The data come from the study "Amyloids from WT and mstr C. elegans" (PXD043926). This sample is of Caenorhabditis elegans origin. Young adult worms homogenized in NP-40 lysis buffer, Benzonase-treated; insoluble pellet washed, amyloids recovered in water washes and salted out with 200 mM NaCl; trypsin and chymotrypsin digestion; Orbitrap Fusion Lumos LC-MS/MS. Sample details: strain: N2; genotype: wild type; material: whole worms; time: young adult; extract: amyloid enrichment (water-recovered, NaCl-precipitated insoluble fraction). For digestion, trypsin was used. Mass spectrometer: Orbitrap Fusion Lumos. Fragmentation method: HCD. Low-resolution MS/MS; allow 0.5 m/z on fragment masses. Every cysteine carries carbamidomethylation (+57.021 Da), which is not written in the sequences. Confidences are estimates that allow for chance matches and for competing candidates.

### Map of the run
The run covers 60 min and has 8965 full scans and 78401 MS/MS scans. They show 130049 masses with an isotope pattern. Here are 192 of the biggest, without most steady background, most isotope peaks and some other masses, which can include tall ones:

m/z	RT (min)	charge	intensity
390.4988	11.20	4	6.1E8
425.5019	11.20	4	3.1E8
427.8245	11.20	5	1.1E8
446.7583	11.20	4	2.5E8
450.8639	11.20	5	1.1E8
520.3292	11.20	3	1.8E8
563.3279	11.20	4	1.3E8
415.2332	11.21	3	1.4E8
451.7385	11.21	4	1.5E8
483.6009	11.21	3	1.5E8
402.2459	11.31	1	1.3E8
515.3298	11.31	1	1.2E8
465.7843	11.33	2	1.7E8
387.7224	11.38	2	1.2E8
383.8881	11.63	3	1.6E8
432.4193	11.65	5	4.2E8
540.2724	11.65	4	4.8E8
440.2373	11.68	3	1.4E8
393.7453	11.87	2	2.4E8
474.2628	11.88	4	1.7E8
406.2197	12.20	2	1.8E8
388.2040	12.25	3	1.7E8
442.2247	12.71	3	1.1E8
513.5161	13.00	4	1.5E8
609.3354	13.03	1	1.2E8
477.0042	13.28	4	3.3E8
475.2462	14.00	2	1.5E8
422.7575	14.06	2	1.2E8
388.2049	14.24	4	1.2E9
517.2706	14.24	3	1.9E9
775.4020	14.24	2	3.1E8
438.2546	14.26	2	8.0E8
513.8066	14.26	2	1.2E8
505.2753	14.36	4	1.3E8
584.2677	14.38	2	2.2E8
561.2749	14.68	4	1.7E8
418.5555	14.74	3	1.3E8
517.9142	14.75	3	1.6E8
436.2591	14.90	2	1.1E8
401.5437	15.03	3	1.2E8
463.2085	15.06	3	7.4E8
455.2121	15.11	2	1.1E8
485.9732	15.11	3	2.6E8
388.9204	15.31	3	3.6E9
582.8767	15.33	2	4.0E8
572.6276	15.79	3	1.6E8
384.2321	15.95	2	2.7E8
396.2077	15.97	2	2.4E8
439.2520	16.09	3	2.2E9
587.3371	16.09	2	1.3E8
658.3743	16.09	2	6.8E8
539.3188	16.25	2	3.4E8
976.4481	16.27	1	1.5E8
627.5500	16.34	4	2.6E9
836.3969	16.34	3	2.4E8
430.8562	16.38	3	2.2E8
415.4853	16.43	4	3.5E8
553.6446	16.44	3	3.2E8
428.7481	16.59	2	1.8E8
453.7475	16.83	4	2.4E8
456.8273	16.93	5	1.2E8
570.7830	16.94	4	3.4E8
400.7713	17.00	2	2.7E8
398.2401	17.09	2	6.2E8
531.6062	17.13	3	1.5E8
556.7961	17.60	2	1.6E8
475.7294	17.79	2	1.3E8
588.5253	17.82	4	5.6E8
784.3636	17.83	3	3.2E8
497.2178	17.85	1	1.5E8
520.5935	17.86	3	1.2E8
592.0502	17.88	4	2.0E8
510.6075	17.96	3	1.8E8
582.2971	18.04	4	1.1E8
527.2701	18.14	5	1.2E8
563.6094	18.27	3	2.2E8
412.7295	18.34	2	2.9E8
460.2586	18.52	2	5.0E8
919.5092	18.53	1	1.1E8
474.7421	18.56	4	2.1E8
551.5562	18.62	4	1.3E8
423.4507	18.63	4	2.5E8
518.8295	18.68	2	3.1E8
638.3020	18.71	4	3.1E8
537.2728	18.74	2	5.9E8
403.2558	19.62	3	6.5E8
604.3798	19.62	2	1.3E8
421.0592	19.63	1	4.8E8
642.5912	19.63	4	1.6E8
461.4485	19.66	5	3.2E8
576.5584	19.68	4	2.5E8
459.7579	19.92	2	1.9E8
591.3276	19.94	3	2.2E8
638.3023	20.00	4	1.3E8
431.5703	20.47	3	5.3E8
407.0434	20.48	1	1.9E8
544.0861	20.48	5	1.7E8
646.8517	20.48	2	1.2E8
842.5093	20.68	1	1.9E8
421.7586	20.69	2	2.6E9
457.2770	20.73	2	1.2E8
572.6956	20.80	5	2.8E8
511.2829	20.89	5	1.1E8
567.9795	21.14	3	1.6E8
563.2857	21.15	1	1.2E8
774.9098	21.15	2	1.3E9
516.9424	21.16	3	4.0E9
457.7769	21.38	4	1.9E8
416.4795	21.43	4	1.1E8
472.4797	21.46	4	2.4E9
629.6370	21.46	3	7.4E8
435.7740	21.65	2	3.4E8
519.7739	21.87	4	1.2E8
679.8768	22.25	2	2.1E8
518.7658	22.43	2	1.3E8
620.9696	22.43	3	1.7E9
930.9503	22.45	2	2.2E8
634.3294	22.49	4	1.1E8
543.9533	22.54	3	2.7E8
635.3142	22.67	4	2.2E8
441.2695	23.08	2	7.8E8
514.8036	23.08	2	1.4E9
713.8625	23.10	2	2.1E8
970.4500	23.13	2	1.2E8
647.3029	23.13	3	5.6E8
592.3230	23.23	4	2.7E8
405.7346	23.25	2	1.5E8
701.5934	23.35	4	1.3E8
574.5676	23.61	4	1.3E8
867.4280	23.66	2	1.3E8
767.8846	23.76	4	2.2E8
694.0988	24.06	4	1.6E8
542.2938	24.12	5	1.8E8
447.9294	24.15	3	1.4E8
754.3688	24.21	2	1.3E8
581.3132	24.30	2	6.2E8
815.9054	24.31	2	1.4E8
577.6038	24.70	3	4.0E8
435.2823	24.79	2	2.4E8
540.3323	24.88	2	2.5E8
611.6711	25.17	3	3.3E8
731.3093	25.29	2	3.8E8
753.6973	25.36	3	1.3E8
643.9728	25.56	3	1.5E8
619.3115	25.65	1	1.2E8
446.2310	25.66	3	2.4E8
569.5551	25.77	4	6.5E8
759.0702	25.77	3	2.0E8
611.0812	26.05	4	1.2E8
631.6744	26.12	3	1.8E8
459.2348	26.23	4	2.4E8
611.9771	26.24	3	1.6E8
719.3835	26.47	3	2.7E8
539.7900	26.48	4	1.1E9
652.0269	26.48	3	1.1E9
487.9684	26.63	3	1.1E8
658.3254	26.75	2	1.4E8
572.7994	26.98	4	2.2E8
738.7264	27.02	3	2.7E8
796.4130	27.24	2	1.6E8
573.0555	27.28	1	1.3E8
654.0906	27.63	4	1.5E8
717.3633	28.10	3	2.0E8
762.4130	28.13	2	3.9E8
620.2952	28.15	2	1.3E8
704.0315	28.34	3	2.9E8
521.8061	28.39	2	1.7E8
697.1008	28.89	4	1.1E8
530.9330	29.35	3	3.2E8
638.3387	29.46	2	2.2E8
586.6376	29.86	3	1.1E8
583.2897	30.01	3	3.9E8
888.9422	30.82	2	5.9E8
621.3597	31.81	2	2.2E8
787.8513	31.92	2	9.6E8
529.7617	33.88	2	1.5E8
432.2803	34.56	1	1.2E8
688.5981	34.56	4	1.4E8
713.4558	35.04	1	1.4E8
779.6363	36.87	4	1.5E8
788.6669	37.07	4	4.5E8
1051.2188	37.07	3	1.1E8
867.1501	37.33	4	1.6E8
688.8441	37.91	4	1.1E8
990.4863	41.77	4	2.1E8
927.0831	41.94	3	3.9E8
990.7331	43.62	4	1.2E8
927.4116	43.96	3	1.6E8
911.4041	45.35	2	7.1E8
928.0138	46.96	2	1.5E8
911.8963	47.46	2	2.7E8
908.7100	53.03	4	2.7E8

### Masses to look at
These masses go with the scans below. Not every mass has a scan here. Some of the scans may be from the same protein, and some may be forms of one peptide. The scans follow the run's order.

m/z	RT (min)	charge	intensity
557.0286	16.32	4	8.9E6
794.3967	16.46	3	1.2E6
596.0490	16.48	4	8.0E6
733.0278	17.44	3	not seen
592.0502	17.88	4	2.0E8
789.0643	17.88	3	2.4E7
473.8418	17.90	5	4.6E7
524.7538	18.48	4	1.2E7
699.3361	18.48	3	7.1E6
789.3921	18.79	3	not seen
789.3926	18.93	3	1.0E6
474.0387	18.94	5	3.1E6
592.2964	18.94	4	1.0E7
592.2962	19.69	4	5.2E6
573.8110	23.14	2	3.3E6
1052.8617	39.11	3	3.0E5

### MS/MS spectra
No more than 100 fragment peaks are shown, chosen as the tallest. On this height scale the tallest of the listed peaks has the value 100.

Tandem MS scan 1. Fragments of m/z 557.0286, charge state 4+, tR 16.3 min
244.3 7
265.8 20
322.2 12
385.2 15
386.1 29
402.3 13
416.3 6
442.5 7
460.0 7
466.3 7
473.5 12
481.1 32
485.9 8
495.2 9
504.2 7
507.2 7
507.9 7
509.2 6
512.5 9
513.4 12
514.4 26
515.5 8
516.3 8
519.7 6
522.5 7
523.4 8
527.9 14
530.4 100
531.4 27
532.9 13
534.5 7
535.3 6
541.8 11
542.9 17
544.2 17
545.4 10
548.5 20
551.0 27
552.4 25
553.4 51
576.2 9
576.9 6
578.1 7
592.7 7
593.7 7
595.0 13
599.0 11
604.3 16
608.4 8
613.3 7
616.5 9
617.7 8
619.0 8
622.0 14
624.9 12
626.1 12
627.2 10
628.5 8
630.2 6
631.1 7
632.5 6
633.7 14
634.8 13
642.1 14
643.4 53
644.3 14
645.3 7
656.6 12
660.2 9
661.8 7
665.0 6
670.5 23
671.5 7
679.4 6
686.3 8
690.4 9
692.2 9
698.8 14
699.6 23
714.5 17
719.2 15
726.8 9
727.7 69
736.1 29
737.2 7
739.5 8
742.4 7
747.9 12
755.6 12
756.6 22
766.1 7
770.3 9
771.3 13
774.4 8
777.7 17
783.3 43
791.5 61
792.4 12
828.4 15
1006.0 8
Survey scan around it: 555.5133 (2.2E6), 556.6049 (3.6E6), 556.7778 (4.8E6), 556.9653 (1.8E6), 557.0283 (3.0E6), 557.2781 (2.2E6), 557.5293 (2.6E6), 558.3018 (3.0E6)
Suggested sequence: RDLEEANMNHENQLGGLRK isolated at M+1
Match confidence: confident
Also possible: -
Assignments:
- y5, 530.4
- b12(2+), 727.7
- y14(2+) or b13(2+), 791.5
- b5 or y6, 643.4
- y5+i, 531.4
- b4, 514.4
- prec-18(4+), 552.4
- b11(2+), 670.5
- b6, 714.5
- b3, 385.2
- b7, 828.4
- y11(2+), 633.7
- y7, 771.3
- y4, 473.5
- y5-17, 513.4
- b5(2+) or y6(2+), 322.2
- b4+i, 515.5
- a2, 244.3
- y9(2+), 507.9
- y3, 416.3

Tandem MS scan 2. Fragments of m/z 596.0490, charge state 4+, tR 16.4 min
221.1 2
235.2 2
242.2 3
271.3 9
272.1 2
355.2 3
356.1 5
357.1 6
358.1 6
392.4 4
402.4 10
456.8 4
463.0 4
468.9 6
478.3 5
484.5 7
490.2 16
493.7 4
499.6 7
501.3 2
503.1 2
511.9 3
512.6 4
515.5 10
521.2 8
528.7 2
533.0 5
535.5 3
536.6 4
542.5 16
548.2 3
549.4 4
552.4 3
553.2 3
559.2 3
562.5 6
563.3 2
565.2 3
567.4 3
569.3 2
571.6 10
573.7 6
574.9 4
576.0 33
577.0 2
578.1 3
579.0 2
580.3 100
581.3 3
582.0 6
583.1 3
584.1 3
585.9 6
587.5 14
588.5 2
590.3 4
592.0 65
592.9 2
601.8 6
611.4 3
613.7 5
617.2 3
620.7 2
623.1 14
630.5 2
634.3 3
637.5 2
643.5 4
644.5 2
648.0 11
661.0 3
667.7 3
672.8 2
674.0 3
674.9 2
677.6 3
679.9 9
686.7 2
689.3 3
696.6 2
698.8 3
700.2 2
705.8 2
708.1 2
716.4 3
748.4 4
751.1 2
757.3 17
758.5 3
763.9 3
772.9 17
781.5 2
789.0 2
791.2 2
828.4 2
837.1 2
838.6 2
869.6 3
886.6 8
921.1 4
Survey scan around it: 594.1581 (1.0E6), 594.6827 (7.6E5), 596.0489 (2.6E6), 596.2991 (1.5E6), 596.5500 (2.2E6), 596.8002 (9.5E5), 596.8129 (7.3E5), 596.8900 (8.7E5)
Suggested sequence: LRRDLEEANM(ox)NHENQLGGLR
Match confidence: confident
Also possible: -
Assignments:
- b14(3+), 580.3
- prec-18(4+), 592.0
- y7, 757.3
- b13(3+), 542.5
- b10(2+), 623.1
- y4, 402.4
- y5, 515.5
- b4(2+) or y2-17, 271.3
- b11(2+) or b17(3+), 679.9
- y8, 886.6
- y6, 643.5
- y7+i, 758.5

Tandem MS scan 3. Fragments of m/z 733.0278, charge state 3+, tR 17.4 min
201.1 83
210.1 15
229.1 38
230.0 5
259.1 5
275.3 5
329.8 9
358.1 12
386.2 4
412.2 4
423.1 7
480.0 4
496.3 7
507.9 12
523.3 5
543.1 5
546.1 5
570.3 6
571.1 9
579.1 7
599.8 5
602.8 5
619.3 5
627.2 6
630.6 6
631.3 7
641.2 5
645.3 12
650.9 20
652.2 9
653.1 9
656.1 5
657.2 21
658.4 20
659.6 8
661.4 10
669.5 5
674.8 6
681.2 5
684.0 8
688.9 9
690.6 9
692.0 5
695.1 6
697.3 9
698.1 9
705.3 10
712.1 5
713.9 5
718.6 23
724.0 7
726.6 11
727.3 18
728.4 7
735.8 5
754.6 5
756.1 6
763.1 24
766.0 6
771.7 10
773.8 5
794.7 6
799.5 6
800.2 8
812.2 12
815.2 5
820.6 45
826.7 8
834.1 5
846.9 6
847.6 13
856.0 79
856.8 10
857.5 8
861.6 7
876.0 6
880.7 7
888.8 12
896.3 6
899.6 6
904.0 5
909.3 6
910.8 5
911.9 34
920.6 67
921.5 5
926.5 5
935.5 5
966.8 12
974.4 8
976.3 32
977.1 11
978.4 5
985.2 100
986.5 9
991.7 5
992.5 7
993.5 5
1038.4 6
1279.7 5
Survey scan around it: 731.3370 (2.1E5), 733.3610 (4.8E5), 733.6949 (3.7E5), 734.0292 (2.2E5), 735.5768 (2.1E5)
Suggested sequence: DLEEAN(deam)MNHENQLGGLRKK
Match confidence: possible
Also possible: DLEEANMNHEN(deam)QLGGLRKK, unlikely; DLEEANMN(deam)HENQLGGLRKK, unlikely; DLEEANMNHENQ(deam)LGGLRKK, unlikely
Localization is not certain.
Assignments (first sequence):
- y17(2+), 985.2
- a2, 201.1
- y15(2+), 856.0
- y16(2+), 920.6
- y14(2+), 820.6
- b2, 229.1
- y13(2+), 763.1
- y17(3+), 657.2
- prec-18(3+), 727.3
- b3, 358.1
- a6, 645.3
- y7, 771.7
- y6(2+), 329.8
- y15(3+), 571.1
- y12(2+), 697.3
- y8, 899.6
- y2, 275.3
- y11, 1279.7
- b12(2+), 713.9

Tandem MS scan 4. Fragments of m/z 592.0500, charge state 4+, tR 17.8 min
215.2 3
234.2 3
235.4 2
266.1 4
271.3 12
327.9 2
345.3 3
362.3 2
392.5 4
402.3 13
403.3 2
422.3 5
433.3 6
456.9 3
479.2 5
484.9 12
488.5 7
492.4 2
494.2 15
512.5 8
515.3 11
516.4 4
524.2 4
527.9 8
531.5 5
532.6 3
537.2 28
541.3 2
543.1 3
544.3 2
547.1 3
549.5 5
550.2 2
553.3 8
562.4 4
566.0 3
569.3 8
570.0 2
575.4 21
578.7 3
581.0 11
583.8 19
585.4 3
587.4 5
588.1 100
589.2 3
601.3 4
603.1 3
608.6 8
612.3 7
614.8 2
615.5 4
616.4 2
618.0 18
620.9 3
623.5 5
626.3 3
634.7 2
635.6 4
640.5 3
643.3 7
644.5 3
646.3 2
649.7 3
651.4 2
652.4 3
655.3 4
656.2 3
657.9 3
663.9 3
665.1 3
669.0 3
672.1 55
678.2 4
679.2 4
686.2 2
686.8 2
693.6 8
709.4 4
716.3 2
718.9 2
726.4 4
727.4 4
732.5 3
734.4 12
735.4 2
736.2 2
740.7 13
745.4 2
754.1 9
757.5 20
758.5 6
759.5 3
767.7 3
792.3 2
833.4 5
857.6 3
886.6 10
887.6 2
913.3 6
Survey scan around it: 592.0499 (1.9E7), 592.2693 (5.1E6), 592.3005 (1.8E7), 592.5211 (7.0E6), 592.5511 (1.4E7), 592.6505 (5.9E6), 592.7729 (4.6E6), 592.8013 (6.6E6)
Compared with scan 2, this peptide measures about 16.00 Da lighter. Shared peaks include scan 2's y4, y5, y7 and y8. Moved by the same mass, divided by the ion's charge: scan 2's b13(3+) to 537.2, b14(3+) to 575.4.
Suggested sequence: LRRDLEEANMNHENQLGGLR
Match confidence: confident
Also possible: -
Assignments:
- b11(2+), 672.1
- b13(3+), 537.2
- b14(3+), 575.4
- y7, 757.5
- b15(3+), 618.0
- b12(3+), 494.2
- b12(2+), 740.7
- y4, 402.3
- b4(2+) or y2-17, 271.3
- y5, 515.3
- y8, 886.6
- b18(3+) or y18-18(3+), 693.6
- y7+i, 758.5
- y5+i, 516.4
- y3, 345.3
- b4, 541.3
- y8+i, 887.6
- y4+i, 403.3

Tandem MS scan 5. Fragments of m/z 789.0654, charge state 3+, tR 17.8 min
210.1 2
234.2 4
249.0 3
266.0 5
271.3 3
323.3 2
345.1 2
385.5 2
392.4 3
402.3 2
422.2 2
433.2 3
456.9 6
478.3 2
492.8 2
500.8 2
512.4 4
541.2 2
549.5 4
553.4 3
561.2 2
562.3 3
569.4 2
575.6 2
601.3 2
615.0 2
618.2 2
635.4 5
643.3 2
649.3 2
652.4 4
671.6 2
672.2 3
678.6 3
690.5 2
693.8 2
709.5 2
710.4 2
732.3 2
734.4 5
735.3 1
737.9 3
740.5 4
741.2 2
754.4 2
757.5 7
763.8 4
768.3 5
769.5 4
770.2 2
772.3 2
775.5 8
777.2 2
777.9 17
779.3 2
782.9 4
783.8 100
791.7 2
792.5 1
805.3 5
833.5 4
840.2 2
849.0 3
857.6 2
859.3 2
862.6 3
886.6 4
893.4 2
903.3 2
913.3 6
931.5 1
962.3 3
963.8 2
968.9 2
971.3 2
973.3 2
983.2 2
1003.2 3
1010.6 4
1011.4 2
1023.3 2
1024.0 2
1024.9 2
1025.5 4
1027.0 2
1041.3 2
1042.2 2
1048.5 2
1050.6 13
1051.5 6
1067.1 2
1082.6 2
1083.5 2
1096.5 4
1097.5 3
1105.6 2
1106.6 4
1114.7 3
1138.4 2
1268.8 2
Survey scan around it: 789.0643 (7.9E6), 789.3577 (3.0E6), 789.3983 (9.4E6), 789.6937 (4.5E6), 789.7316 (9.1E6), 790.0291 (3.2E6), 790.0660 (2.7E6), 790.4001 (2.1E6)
Compared with scan 2, the neutral mass is about 15.99 Da lighter. The peaks in common include that scan's y7 and y8. Moved by the same mass, divided by the ion's charge: scan 2's b10(2+) to 615.0.
Suggested sequence: LRRDLEEANMNHENQLGGLR
Match confidence: confident
Also possible: -
Assignments:
- y7, 757.5
- y8, 886.6
- b10(2+), 615.0

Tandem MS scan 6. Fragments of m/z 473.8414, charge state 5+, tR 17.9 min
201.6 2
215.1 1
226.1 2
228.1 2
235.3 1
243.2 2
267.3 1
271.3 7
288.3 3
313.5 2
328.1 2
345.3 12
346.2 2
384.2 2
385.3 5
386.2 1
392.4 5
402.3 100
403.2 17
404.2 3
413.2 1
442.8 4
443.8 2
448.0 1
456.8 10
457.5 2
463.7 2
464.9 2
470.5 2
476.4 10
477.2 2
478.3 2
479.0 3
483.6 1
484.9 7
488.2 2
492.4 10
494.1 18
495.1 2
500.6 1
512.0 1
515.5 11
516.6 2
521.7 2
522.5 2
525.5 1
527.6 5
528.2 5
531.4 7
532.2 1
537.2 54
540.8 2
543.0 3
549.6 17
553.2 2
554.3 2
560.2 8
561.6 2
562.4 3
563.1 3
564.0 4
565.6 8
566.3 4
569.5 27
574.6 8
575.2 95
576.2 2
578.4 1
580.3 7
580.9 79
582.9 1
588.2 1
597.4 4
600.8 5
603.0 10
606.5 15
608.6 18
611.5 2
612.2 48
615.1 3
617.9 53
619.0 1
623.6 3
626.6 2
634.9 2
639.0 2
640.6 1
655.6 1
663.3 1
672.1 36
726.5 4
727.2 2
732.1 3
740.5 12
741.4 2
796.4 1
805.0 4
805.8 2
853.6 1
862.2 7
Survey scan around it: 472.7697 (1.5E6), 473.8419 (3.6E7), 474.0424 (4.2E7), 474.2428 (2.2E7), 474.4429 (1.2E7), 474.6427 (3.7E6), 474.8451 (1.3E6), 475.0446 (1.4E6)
The same neutral mass as scan 4, in a different charge state and at about the same time. Shared peaks include scan 4's b11(2+), b12(3+), b13(3+), b14(3+), b15(3+), y3, y4 and y5.
Suggested sequence: LRRDLEEANMNHENQLGGLR
Match confidence: confident
Also possible: -
Assignments:
- y4, 402.3
- b14(3+), 575.2
- b13(3+), 537.2
- b15(3+), 617.9
- b11(2+), 672.1
- y10(2+), 569.5
- b12(3+), 494.1
- y4+i, 403.2
- b9(2+), 549.6
- y3, 345.3
- b12(2+) or y7-17, 740.5
- y5, 515.5
- b7(2+), 456.8
- b8(2+), 492.4
- b14(2+), 862.2
- y4-17, 385.3
- b13(2+), 805.0
- y2, 288.3
- b10(2+), 615.1
- y11(2+), 634.9
- y5+i, 516.6
- y4-17+i, 386.2

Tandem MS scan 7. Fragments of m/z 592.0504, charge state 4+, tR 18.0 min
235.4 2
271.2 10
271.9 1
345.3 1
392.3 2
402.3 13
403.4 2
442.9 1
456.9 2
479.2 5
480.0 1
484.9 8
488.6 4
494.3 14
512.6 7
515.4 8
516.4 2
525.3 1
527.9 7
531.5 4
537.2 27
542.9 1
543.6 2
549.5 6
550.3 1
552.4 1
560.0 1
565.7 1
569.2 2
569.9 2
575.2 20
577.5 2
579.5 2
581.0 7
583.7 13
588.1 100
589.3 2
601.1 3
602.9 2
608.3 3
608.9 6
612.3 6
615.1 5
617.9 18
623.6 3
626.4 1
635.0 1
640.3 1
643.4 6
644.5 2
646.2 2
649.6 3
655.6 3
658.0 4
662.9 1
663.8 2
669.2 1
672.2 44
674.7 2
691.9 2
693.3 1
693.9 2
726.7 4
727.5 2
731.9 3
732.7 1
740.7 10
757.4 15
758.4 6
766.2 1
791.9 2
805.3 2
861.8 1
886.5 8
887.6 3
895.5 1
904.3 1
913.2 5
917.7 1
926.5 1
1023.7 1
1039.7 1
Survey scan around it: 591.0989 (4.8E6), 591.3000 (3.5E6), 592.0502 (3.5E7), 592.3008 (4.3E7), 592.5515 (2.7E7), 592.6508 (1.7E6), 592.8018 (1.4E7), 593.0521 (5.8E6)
The same precursor as scan 4 and at about the same time. The peaks in common include that scan's b12(3+), b13(3+), b14(3+), b15(3+), y4, y5, y7 and y8.
Suggested sequence: LRRDLEEANMNHENQLGGLR
Match confidence: confident
Also possible: -
Assignments:
- b11(2+), 672.2
- b13(3+), 537.2
- b14(3+), 575.2
- b15(3+), 617.9
- y7, 757.4
- b12(3+), 494.3
- y4, 402.3
- b12(2+), 740.7
- y2-17 or b4(2+), 271.2
- y8, 886.5
- y5, 515.4
- b9(2+), 549.5
- y6, 643.4
- y7+i, 758.4
- y16(2+), 913.2
- b10(2+), 615.1
- y8+i, 887.6
- b7(2+), 456.9
- y5+i, 516.4
- b6(2+), 392.3
- y6+i, 644.5
- y4+i, 403.4

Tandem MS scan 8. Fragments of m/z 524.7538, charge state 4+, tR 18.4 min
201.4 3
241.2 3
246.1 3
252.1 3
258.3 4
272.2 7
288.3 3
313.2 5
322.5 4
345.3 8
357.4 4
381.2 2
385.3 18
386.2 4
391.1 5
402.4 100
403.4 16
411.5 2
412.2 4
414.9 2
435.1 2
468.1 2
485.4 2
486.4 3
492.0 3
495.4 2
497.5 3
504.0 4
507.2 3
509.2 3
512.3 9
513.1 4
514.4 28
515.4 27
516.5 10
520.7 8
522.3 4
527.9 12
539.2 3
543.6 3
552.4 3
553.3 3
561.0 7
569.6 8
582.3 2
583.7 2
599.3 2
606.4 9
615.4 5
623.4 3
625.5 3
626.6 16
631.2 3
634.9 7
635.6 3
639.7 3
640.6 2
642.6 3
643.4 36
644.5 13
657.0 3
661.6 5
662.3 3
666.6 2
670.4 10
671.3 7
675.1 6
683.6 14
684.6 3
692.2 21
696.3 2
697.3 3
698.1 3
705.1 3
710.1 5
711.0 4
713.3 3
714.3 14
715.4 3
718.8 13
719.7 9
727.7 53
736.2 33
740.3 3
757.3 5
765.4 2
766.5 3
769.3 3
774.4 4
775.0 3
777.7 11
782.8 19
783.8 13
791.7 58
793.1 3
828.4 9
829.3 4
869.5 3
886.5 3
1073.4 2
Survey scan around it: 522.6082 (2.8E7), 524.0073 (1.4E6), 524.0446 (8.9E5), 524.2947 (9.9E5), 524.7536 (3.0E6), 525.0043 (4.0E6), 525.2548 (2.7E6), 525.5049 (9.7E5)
Against scan 6, this peptide measures about 269.18 Da lighter. Shared peaks include that scan's y2, y3, y4, y5, y10(2+) and y11(2+). Moved by the same mass, divided by the ion's charge: scan 6's b13(2+) to 670.4 (b11(2+) here).
Suggested sequence: RDLEEANMNHENQLGGLR
Match confidence: confident
Also possible: -
Assignments:
- y4, 402.4
- b13(2+) or y14(2+), 791.7
- y13(2+) or b12(2+), 727.7
- b5 or y6, 643.4
- b4, 514.4
- y5, 515.4
- y12(2+), 692.2
- b3, 385.3
- y4+i, 403.4
- b6, 714.3
- y5+i, 516.5
- b11(2+), 670.4
- b7, 828.4
- y9(2+), 512.3
- y10(2+), 569.6
- y3, 345.3
- b2, 272.2
- y11(2+), 634.9
- b7+i, 829.3
- b3+i, 386.2
- y8, 886.5
- y2, 288.3
- b6+i, 715.4
- b6-18, 696.3

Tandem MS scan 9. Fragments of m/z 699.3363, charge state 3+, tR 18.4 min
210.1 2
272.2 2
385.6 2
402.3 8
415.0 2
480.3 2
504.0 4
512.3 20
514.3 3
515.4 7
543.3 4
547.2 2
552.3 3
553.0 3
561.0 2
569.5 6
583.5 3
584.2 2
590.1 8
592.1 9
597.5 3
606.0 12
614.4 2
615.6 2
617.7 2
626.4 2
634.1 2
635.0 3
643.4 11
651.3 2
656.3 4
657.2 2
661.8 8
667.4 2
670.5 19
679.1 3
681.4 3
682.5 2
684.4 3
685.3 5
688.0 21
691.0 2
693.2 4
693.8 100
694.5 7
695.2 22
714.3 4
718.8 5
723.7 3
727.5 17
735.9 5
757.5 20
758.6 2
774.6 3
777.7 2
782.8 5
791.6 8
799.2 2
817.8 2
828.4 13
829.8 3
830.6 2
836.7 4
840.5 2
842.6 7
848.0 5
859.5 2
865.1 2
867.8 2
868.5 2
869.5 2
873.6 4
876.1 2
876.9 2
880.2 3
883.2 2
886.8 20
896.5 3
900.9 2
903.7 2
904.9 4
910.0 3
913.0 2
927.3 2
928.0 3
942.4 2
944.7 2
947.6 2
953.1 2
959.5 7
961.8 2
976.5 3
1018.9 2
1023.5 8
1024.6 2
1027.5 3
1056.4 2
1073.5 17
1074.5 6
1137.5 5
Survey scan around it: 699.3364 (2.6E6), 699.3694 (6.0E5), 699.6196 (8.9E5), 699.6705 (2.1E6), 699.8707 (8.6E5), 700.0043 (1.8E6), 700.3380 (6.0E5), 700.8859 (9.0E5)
The same neutral mass as scan 8, in a different charge state and at about the same time. The peaks in common include that scan's b2, b4, b6, b7, b11(2+), y4, y5 and y9(2+).
Suggested sequence: RDLEEANMNHENQLGGLR
Match confidence: confident
Also possible: -
Assignments:
- prec-18(3+), 693.8
- y7, 757.5
- y9(2+), 512.3
- b11(2+), 670.5
- b9, 1073.5
- y13(2+) or b12(2+), 727.5
- b7, 828.4
- b10(2+), 606.0
- y6 or b5, 643.4
- y4, 402.3
- y5, 515.4
- b8, 959.5
- b9+i, 1074.5
- y10, 1137.5
- b6, 714.3
- b4, 514.3
- y7+i, 758.6
- b2, 272.2
- y16(2+), 913.0

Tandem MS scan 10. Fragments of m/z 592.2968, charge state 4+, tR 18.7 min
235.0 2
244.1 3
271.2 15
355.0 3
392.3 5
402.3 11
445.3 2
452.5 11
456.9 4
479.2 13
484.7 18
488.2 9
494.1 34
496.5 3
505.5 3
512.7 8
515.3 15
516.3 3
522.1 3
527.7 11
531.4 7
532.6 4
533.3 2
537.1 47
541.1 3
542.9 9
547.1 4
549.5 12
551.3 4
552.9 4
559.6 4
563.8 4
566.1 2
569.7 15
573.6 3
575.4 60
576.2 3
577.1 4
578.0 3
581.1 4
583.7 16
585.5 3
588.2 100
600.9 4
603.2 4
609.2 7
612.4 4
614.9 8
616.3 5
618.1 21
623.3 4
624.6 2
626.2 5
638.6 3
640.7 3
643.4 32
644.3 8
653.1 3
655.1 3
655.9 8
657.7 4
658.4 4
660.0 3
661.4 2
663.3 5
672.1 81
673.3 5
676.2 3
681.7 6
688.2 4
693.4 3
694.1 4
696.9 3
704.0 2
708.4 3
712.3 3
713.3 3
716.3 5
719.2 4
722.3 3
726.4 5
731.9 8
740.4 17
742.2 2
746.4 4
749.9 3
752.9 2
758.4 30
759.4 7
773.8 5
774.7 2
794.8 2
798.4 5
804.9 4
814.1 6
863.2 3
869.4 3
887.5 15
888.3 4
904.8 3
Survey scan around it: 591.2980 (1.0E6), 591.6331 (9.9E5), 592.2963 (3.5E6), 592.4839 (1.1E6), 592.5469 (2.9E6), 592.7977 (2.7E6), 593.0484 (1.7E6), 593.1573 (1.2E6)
Against scan 7, this peptide measures about 0.99 Da heavier. The peaks in common include scan 7's b11(2+), b12(3+), b13(3+), b14(3+), b15(3+), y4, y5 and y6.
Suggested sequence: LRRDLEEANMNHEN(deam)QLGGLR
Match confidence: likely
Also possible: LRRDLEEANMNHENQ(deam)LGGLR, unlikely
Localization is not certain.
Assignments (first sequence):
- prec-18(4+), 588.2
- b11(2+), 672.1
- b14(3+), 575.4
- b13(3+), 537.1
- b12(3+), 494.1
- y6, 643.4
- y7, 758.4
- b15(3+), 618.1
- b12(2+) or y7-18, 740.4
- y8, 887.5
- y5, 515.3
- y2-17 or b4(2+), 271.2
- b9(2+), 549.5
- y4, 402.3
- b16(3+), 655.9
- b10(2+), 614.9
- y6+i, 644.3
- y7+i, 759.4
- y8+i, 888.3
- y5+i, 516.3

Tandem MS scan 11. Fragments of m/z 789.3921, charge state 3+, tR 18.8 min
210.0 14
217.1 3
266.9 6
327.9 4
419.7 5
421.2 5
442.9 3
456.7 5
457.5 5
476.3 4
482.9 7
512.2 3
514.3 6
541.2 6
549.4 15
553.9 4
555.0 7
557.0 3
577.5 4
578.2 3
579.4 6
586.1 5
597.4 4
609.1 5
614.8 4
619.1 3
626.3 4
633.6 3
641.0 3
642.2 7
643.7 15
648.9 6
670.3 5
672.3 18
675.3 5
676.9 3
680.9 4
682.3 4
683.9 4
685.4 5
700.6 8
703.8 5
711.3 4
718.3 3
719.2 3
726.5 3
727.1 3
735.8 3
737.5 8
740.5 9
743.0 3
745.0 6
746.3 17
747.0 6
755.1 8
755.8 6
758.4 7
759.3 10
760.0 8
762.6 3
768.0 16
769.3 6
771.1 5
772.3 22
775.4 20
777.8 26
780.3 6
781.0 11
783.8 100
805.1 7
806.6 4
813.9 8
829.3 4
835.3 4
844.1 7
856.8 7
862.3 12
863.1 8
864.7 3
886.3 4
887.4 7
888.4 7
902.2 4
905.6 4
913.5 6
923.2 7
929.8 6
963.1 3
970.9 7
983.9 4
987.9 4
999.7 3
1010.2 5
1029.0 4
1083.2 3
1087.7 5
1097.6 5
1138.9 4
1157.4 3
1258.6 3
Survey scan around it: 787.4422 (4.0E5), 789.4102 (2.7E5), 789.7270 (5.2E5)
Relative to scan 7, the neutral mass is about 0.98 Da heavier. Recurring here: that scan's b9(2+), b11(2+) and y6.
Suggested sequence: LRRDLEEANMNHEN(deam)QLGGLR
Match confidence: probable
Also possible: LRRDLEEANMN(deam)HENQLGGLR, unlikely
Localization is not certain.
Assignments (first sequence):
- prec-18(3+), 783.8
- b11(2+), 672.3
- b9(2+), 549.4
- y6, 643.7
- b14(2+), 862.3
- b12(2+) or y7-18, 740.5
- y8, 887.4
- y7, 758.4
- b9, 1097.6

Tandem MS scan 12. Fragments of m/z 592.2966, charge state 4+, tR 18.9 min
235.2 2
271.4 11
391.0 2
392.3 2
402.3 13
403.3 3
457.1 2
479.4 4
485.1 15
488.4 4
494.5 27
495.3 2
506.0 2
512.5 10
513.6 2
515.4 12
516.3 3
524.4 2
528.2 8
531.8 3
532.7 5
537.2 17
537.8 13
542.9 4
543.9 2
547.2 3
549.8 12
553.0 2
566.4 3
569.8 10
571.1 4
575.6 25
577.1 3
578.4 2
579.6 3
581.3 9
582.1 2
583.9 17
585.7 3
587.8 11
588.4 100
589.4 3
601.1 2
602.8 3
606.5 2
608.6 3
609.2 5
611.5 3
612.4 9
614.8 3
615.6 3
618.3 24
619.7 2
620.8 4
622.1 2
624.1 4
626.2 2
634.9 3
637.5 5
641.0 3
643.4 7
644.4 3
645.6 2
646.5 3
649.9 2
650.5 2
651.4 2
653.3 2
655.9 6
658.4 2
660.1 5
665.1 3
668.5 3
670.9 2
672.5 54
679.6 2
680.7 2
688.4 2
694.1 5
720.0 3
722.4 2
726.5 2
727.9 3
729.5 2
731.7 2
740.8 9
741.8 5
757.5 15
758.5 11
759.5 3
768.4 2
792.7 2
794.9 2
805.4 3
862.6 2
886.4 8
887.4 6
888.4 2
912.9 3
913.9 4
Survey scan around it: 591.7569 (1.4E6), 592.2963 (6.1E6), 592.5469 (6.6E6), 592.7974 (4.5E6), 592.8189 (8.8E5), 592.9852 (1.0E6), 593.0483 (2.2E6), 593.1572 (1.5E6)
Suggested sequence: LRRDLEEANMN(deam)HENQLGGLR
Match confidence: possible
Also possible: LRRDLEEAN(deam)MNHENQLGGLR, possible
Localization is not certain.
Assignments (first sequence):
- b11(2+), 672.5
- b12(3+), 494.5
- b14(3+), 575.6
- b15(3+), 618.3
- b13(3+), 537.2
- y7, 757.5
- y4, 402.3
- b9(2+), 549.8
- y5, 515.4
- b4(2+), 271.4
- prec-18(4+), 587.8
- y9(2+), 512.5
- y10(2+), 569.8
- b12(2+), 740.8
- y8, 886.4
- y6, 643.4
- y5+i, 516.3
- b10(2+), 614.8
- y4+i, 403.3
- y6+i, 644.4
- b13(2+), 805.4

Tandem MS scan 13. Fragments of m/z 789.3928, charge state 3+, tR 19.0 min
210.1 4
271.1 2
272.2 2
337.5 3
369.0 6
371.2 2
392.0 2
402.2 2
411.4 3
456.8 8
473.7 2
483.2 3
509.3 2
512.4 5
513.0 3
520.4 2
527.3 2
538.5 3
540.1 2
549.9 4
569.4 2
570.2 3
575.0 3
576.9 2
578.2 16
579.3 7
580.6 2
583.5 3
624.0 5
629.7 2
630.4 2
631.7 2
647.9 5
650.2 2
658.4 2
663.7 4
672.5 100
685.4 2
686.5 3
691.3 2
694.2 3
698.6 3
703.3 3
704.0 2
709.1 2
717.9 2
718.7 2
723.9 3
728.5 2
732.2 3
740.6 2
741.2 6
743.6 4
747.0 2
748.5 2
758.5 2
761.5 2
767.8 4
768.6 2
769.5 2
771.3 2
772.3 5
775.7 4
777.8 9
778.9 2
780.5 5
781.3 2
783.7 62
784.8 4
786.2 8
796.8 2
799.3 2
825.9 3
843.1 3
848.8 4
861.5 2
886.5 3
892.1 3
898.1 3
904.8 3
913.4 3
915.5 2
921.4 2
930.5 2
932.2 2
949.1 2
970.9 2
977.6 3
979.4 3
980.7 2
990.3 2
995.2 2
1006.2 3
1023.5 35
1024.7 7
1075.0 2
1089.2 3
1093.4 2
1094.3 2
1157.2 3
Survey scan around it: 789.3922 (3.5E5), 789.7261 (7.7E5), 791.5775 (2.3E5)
Suggested sequence: unassigned

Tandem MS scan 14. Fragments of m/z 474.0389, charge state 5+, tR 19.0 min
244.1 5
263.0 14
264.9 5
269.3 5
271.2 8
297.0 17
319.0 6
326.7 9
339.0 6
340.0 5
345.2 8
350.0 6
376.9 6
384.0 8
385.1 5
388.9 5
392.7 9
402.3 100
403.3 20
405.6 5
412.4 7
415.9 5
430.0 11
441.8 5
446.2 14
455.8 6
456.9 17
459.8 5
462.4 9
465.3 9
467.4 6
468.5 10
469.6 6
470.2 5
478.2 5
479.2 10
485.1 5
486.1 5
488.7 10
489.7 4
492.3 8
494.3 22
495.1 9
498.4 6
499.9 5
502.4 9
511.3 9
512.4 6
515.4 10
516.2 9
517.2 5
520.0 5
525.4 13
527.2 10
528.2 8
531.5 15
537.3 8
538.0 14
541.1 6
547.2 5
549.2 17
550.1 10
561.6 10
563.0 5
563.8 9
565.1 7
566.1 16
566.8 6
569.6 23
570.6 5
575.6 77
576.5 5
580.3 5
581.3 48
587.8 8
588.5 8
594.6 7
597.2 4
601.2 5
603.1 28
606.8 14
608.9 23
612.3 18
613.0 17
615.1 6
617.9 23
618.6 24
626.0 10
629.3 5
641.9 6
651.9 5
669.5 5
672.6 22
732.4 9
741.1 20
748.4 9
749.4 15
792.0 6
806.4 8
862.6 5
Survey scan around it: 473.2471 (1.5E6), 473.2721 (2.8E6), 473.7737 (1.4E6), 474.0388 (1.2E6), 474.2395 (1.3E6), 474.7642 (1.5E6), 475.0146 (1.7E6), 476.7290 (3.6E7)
Relative to scan 7, the neutral mass is about 0.99 Da heavier. Recurring here: that scan's b7(2+), b11(2+), b12(2+), b14(3+), y4 and y5.
Suggested sequence: LRRDLEEANMN(deam)HENQLGGLR
Match confidence: likely
Also possible: LRRDLEEAN(deam)MNHENQLGGLR, unlikely
Localization is not certain.
Assignments (first sequence):
- y4, 402.3
- b14(3+), 575.6
- b11(2+), 672.6
- y4+i, 403.3
- b12(2+), 741.1
- b7(2+), 456.9
- y5, 515.4
- y3, 345.2
- b4(2+) or y2-17, 271.2

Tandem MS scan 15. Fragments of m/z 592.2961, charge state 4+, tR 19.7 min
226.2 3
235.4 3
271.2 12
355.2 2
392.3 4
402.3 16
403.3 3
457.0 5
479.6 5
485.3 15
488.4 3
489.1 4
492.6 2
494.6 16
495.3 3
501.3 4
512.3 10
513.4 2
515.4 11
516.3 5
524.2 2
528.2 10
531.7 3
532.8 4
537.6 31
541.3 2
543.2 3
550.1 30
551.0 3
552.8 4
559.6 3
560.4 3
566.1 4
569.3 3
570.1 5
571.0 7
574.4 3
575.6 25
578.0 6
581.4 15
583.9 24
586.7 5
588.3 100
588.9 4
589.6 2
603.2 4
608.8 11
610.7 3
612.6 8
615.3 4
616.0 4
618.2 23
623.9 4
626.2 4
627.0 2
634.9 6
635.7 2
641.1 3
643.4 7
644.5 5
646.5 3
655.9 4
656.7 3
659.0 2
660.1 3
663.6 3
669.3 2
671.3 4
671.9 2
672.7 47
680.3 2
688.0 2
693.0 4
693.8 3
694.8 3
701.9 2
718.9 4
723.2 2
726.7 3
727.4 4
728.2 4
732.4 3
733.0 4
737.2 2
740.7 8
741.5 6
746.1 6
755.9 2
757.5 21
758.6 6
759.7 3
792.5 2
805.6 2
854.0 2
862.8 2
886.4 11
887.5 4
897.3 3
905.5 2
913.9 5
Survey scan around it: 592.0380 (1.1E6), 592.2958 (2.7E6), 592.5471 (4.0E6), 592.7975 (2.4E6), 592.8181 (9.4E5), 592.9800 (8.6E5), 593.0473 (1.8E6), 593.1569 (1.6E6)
Compared with scan 7, this peptide measures about 0.98 Da heavier. The peaks in common include that scan's b13(3+), b14(3+), b15(3+), y4, y5, y6, y7 and y8.
Suggested sequence: LRRDLEEAN(deam)MNHENQLGGLR
Match confidence: probable
Also possible: -
Assignments:
- b11(2+), 672.7
- b13(3+), 537.6
- b9(2+), 550.1
- b14(3+), 575.6
- b15(3+), 618.2
- y7, 757.5
- y4, 402.3
- b12(3+), 494.6
- y2-17 or b4(2+), 271.2
- y5, 515.4
- y8, 886.4
- y9(2+), 512.3
- b12(2+), 740.7
- y6, 643.4
- y7+i, 758.6
- y5+i, 516.3
- y8+i, 887.5
- y4+i, 403.3

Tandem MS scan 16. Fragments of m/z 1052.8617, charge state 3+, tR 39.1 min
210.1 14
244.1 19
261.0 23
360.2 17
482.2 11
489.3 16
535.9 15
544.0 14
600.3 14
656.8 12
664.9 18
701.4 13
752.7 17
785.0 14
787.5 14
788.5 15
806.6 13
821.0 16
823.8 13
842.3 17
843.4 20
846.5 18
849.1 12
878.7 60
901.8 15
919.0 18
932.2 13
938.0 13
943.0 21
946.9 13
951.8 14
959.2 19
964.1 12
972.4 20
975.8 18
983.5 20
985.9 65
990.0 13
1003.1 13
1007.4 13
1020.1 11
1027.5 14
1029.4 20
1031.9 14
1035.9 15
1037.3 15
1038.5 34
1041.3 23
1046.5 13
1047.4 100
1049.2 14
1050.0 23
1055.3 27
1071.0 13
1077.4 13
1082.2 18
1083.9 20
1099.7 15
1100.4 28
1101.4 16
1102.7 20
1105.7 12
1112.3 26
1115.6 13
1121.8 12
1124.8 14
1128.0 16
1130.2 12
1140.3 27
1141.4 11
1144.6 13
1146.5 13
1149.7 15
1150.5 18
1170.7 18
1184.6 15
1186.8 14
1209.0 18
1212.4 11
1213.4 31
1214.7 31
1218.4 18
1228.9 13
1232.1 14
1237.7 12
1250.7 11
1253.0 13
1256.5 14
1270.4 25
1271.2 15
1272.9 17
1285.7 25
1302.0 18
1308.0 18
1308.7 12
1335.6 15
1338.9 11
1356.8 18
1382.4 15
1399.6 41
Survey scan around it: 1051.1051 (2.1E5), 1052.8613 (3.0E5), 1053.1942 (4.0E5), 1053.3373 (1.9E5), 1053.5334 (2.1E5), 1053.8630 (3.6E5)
Suggested sequence: SDLQRELEELGEKLDEQGGATAAQVEVNK
Match confidence: confident
Also possible: -
Assignments:
- y27(3+), 985.9
- b15(2+), 878.7
- b12 or b26(2+), 1399.6
- b10, 1213.4
- b9, 1100.4
- y2, 261.0
- b16(2+), 943.0
- y20(2+), 1029.4
- y19(2+), 972.4
- b7, 842.3
- b14(2+), 821.0
- b9+i, 1101.4
- y14(2+), 701.4

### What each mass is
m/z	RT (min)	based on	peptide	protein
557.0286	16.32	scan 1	RDLEEANMNHENQLGGLRK isolated at M+1	unc-54
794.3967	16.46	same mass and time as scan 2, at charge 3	LRRDLEEANM(ox)NHENQLGGLR	unc-54
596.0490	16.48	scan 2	LRRDLEEANM(ox)NHENQLGGLR	unc-54
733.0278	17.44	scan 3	DLEEAN(deam)MNHENQLGGLRKK (site uncertain)	unc-54
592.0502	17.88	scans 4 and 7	LRRDLEEANMNHENQLGGLR	unc-54
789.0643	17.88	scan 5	LRRDLEEANMNHENQLGGLR	unc-54
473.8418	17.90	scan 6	LRRDLEEANMNHENQLGGLR	unc-54
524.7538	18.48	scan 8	RDLEEANMNHENQLGGLR	unc-54
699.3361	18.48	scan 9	RDLEEANMNHENQLGGLR	unc-54
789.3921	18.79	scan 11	LRRDLEEANMNHEN(deam)QLGGLR (site uncertain)	unc-54
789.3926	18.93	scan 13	unknown	-
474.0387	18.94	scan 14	LRRDLEEANMN(deam)HENQLGGLR (site uncertain)	unc-54
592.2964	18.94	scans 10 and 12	LRRDLEEANMNHEN(deam)QLGGLR (site uncertain)	unc-54
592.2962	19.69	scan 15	LRRDLEEAN(deam)MNHENQLGGLR	unc-54
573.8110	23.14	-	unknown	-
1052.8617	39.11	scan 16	SDLQRELEELGEKLDEQGGATAAQVEVNK	unc-54

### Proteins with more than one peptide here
- Scans 1, 2, 3, 4, 5, 6, 7, 8, 9, 10, 11, 12, 14, 15 and 16: 5 peptides of Myosin-4 (unc-54, P02566). These scans cover residues 1146-1174 and 1183-1204 of its 1963 residues.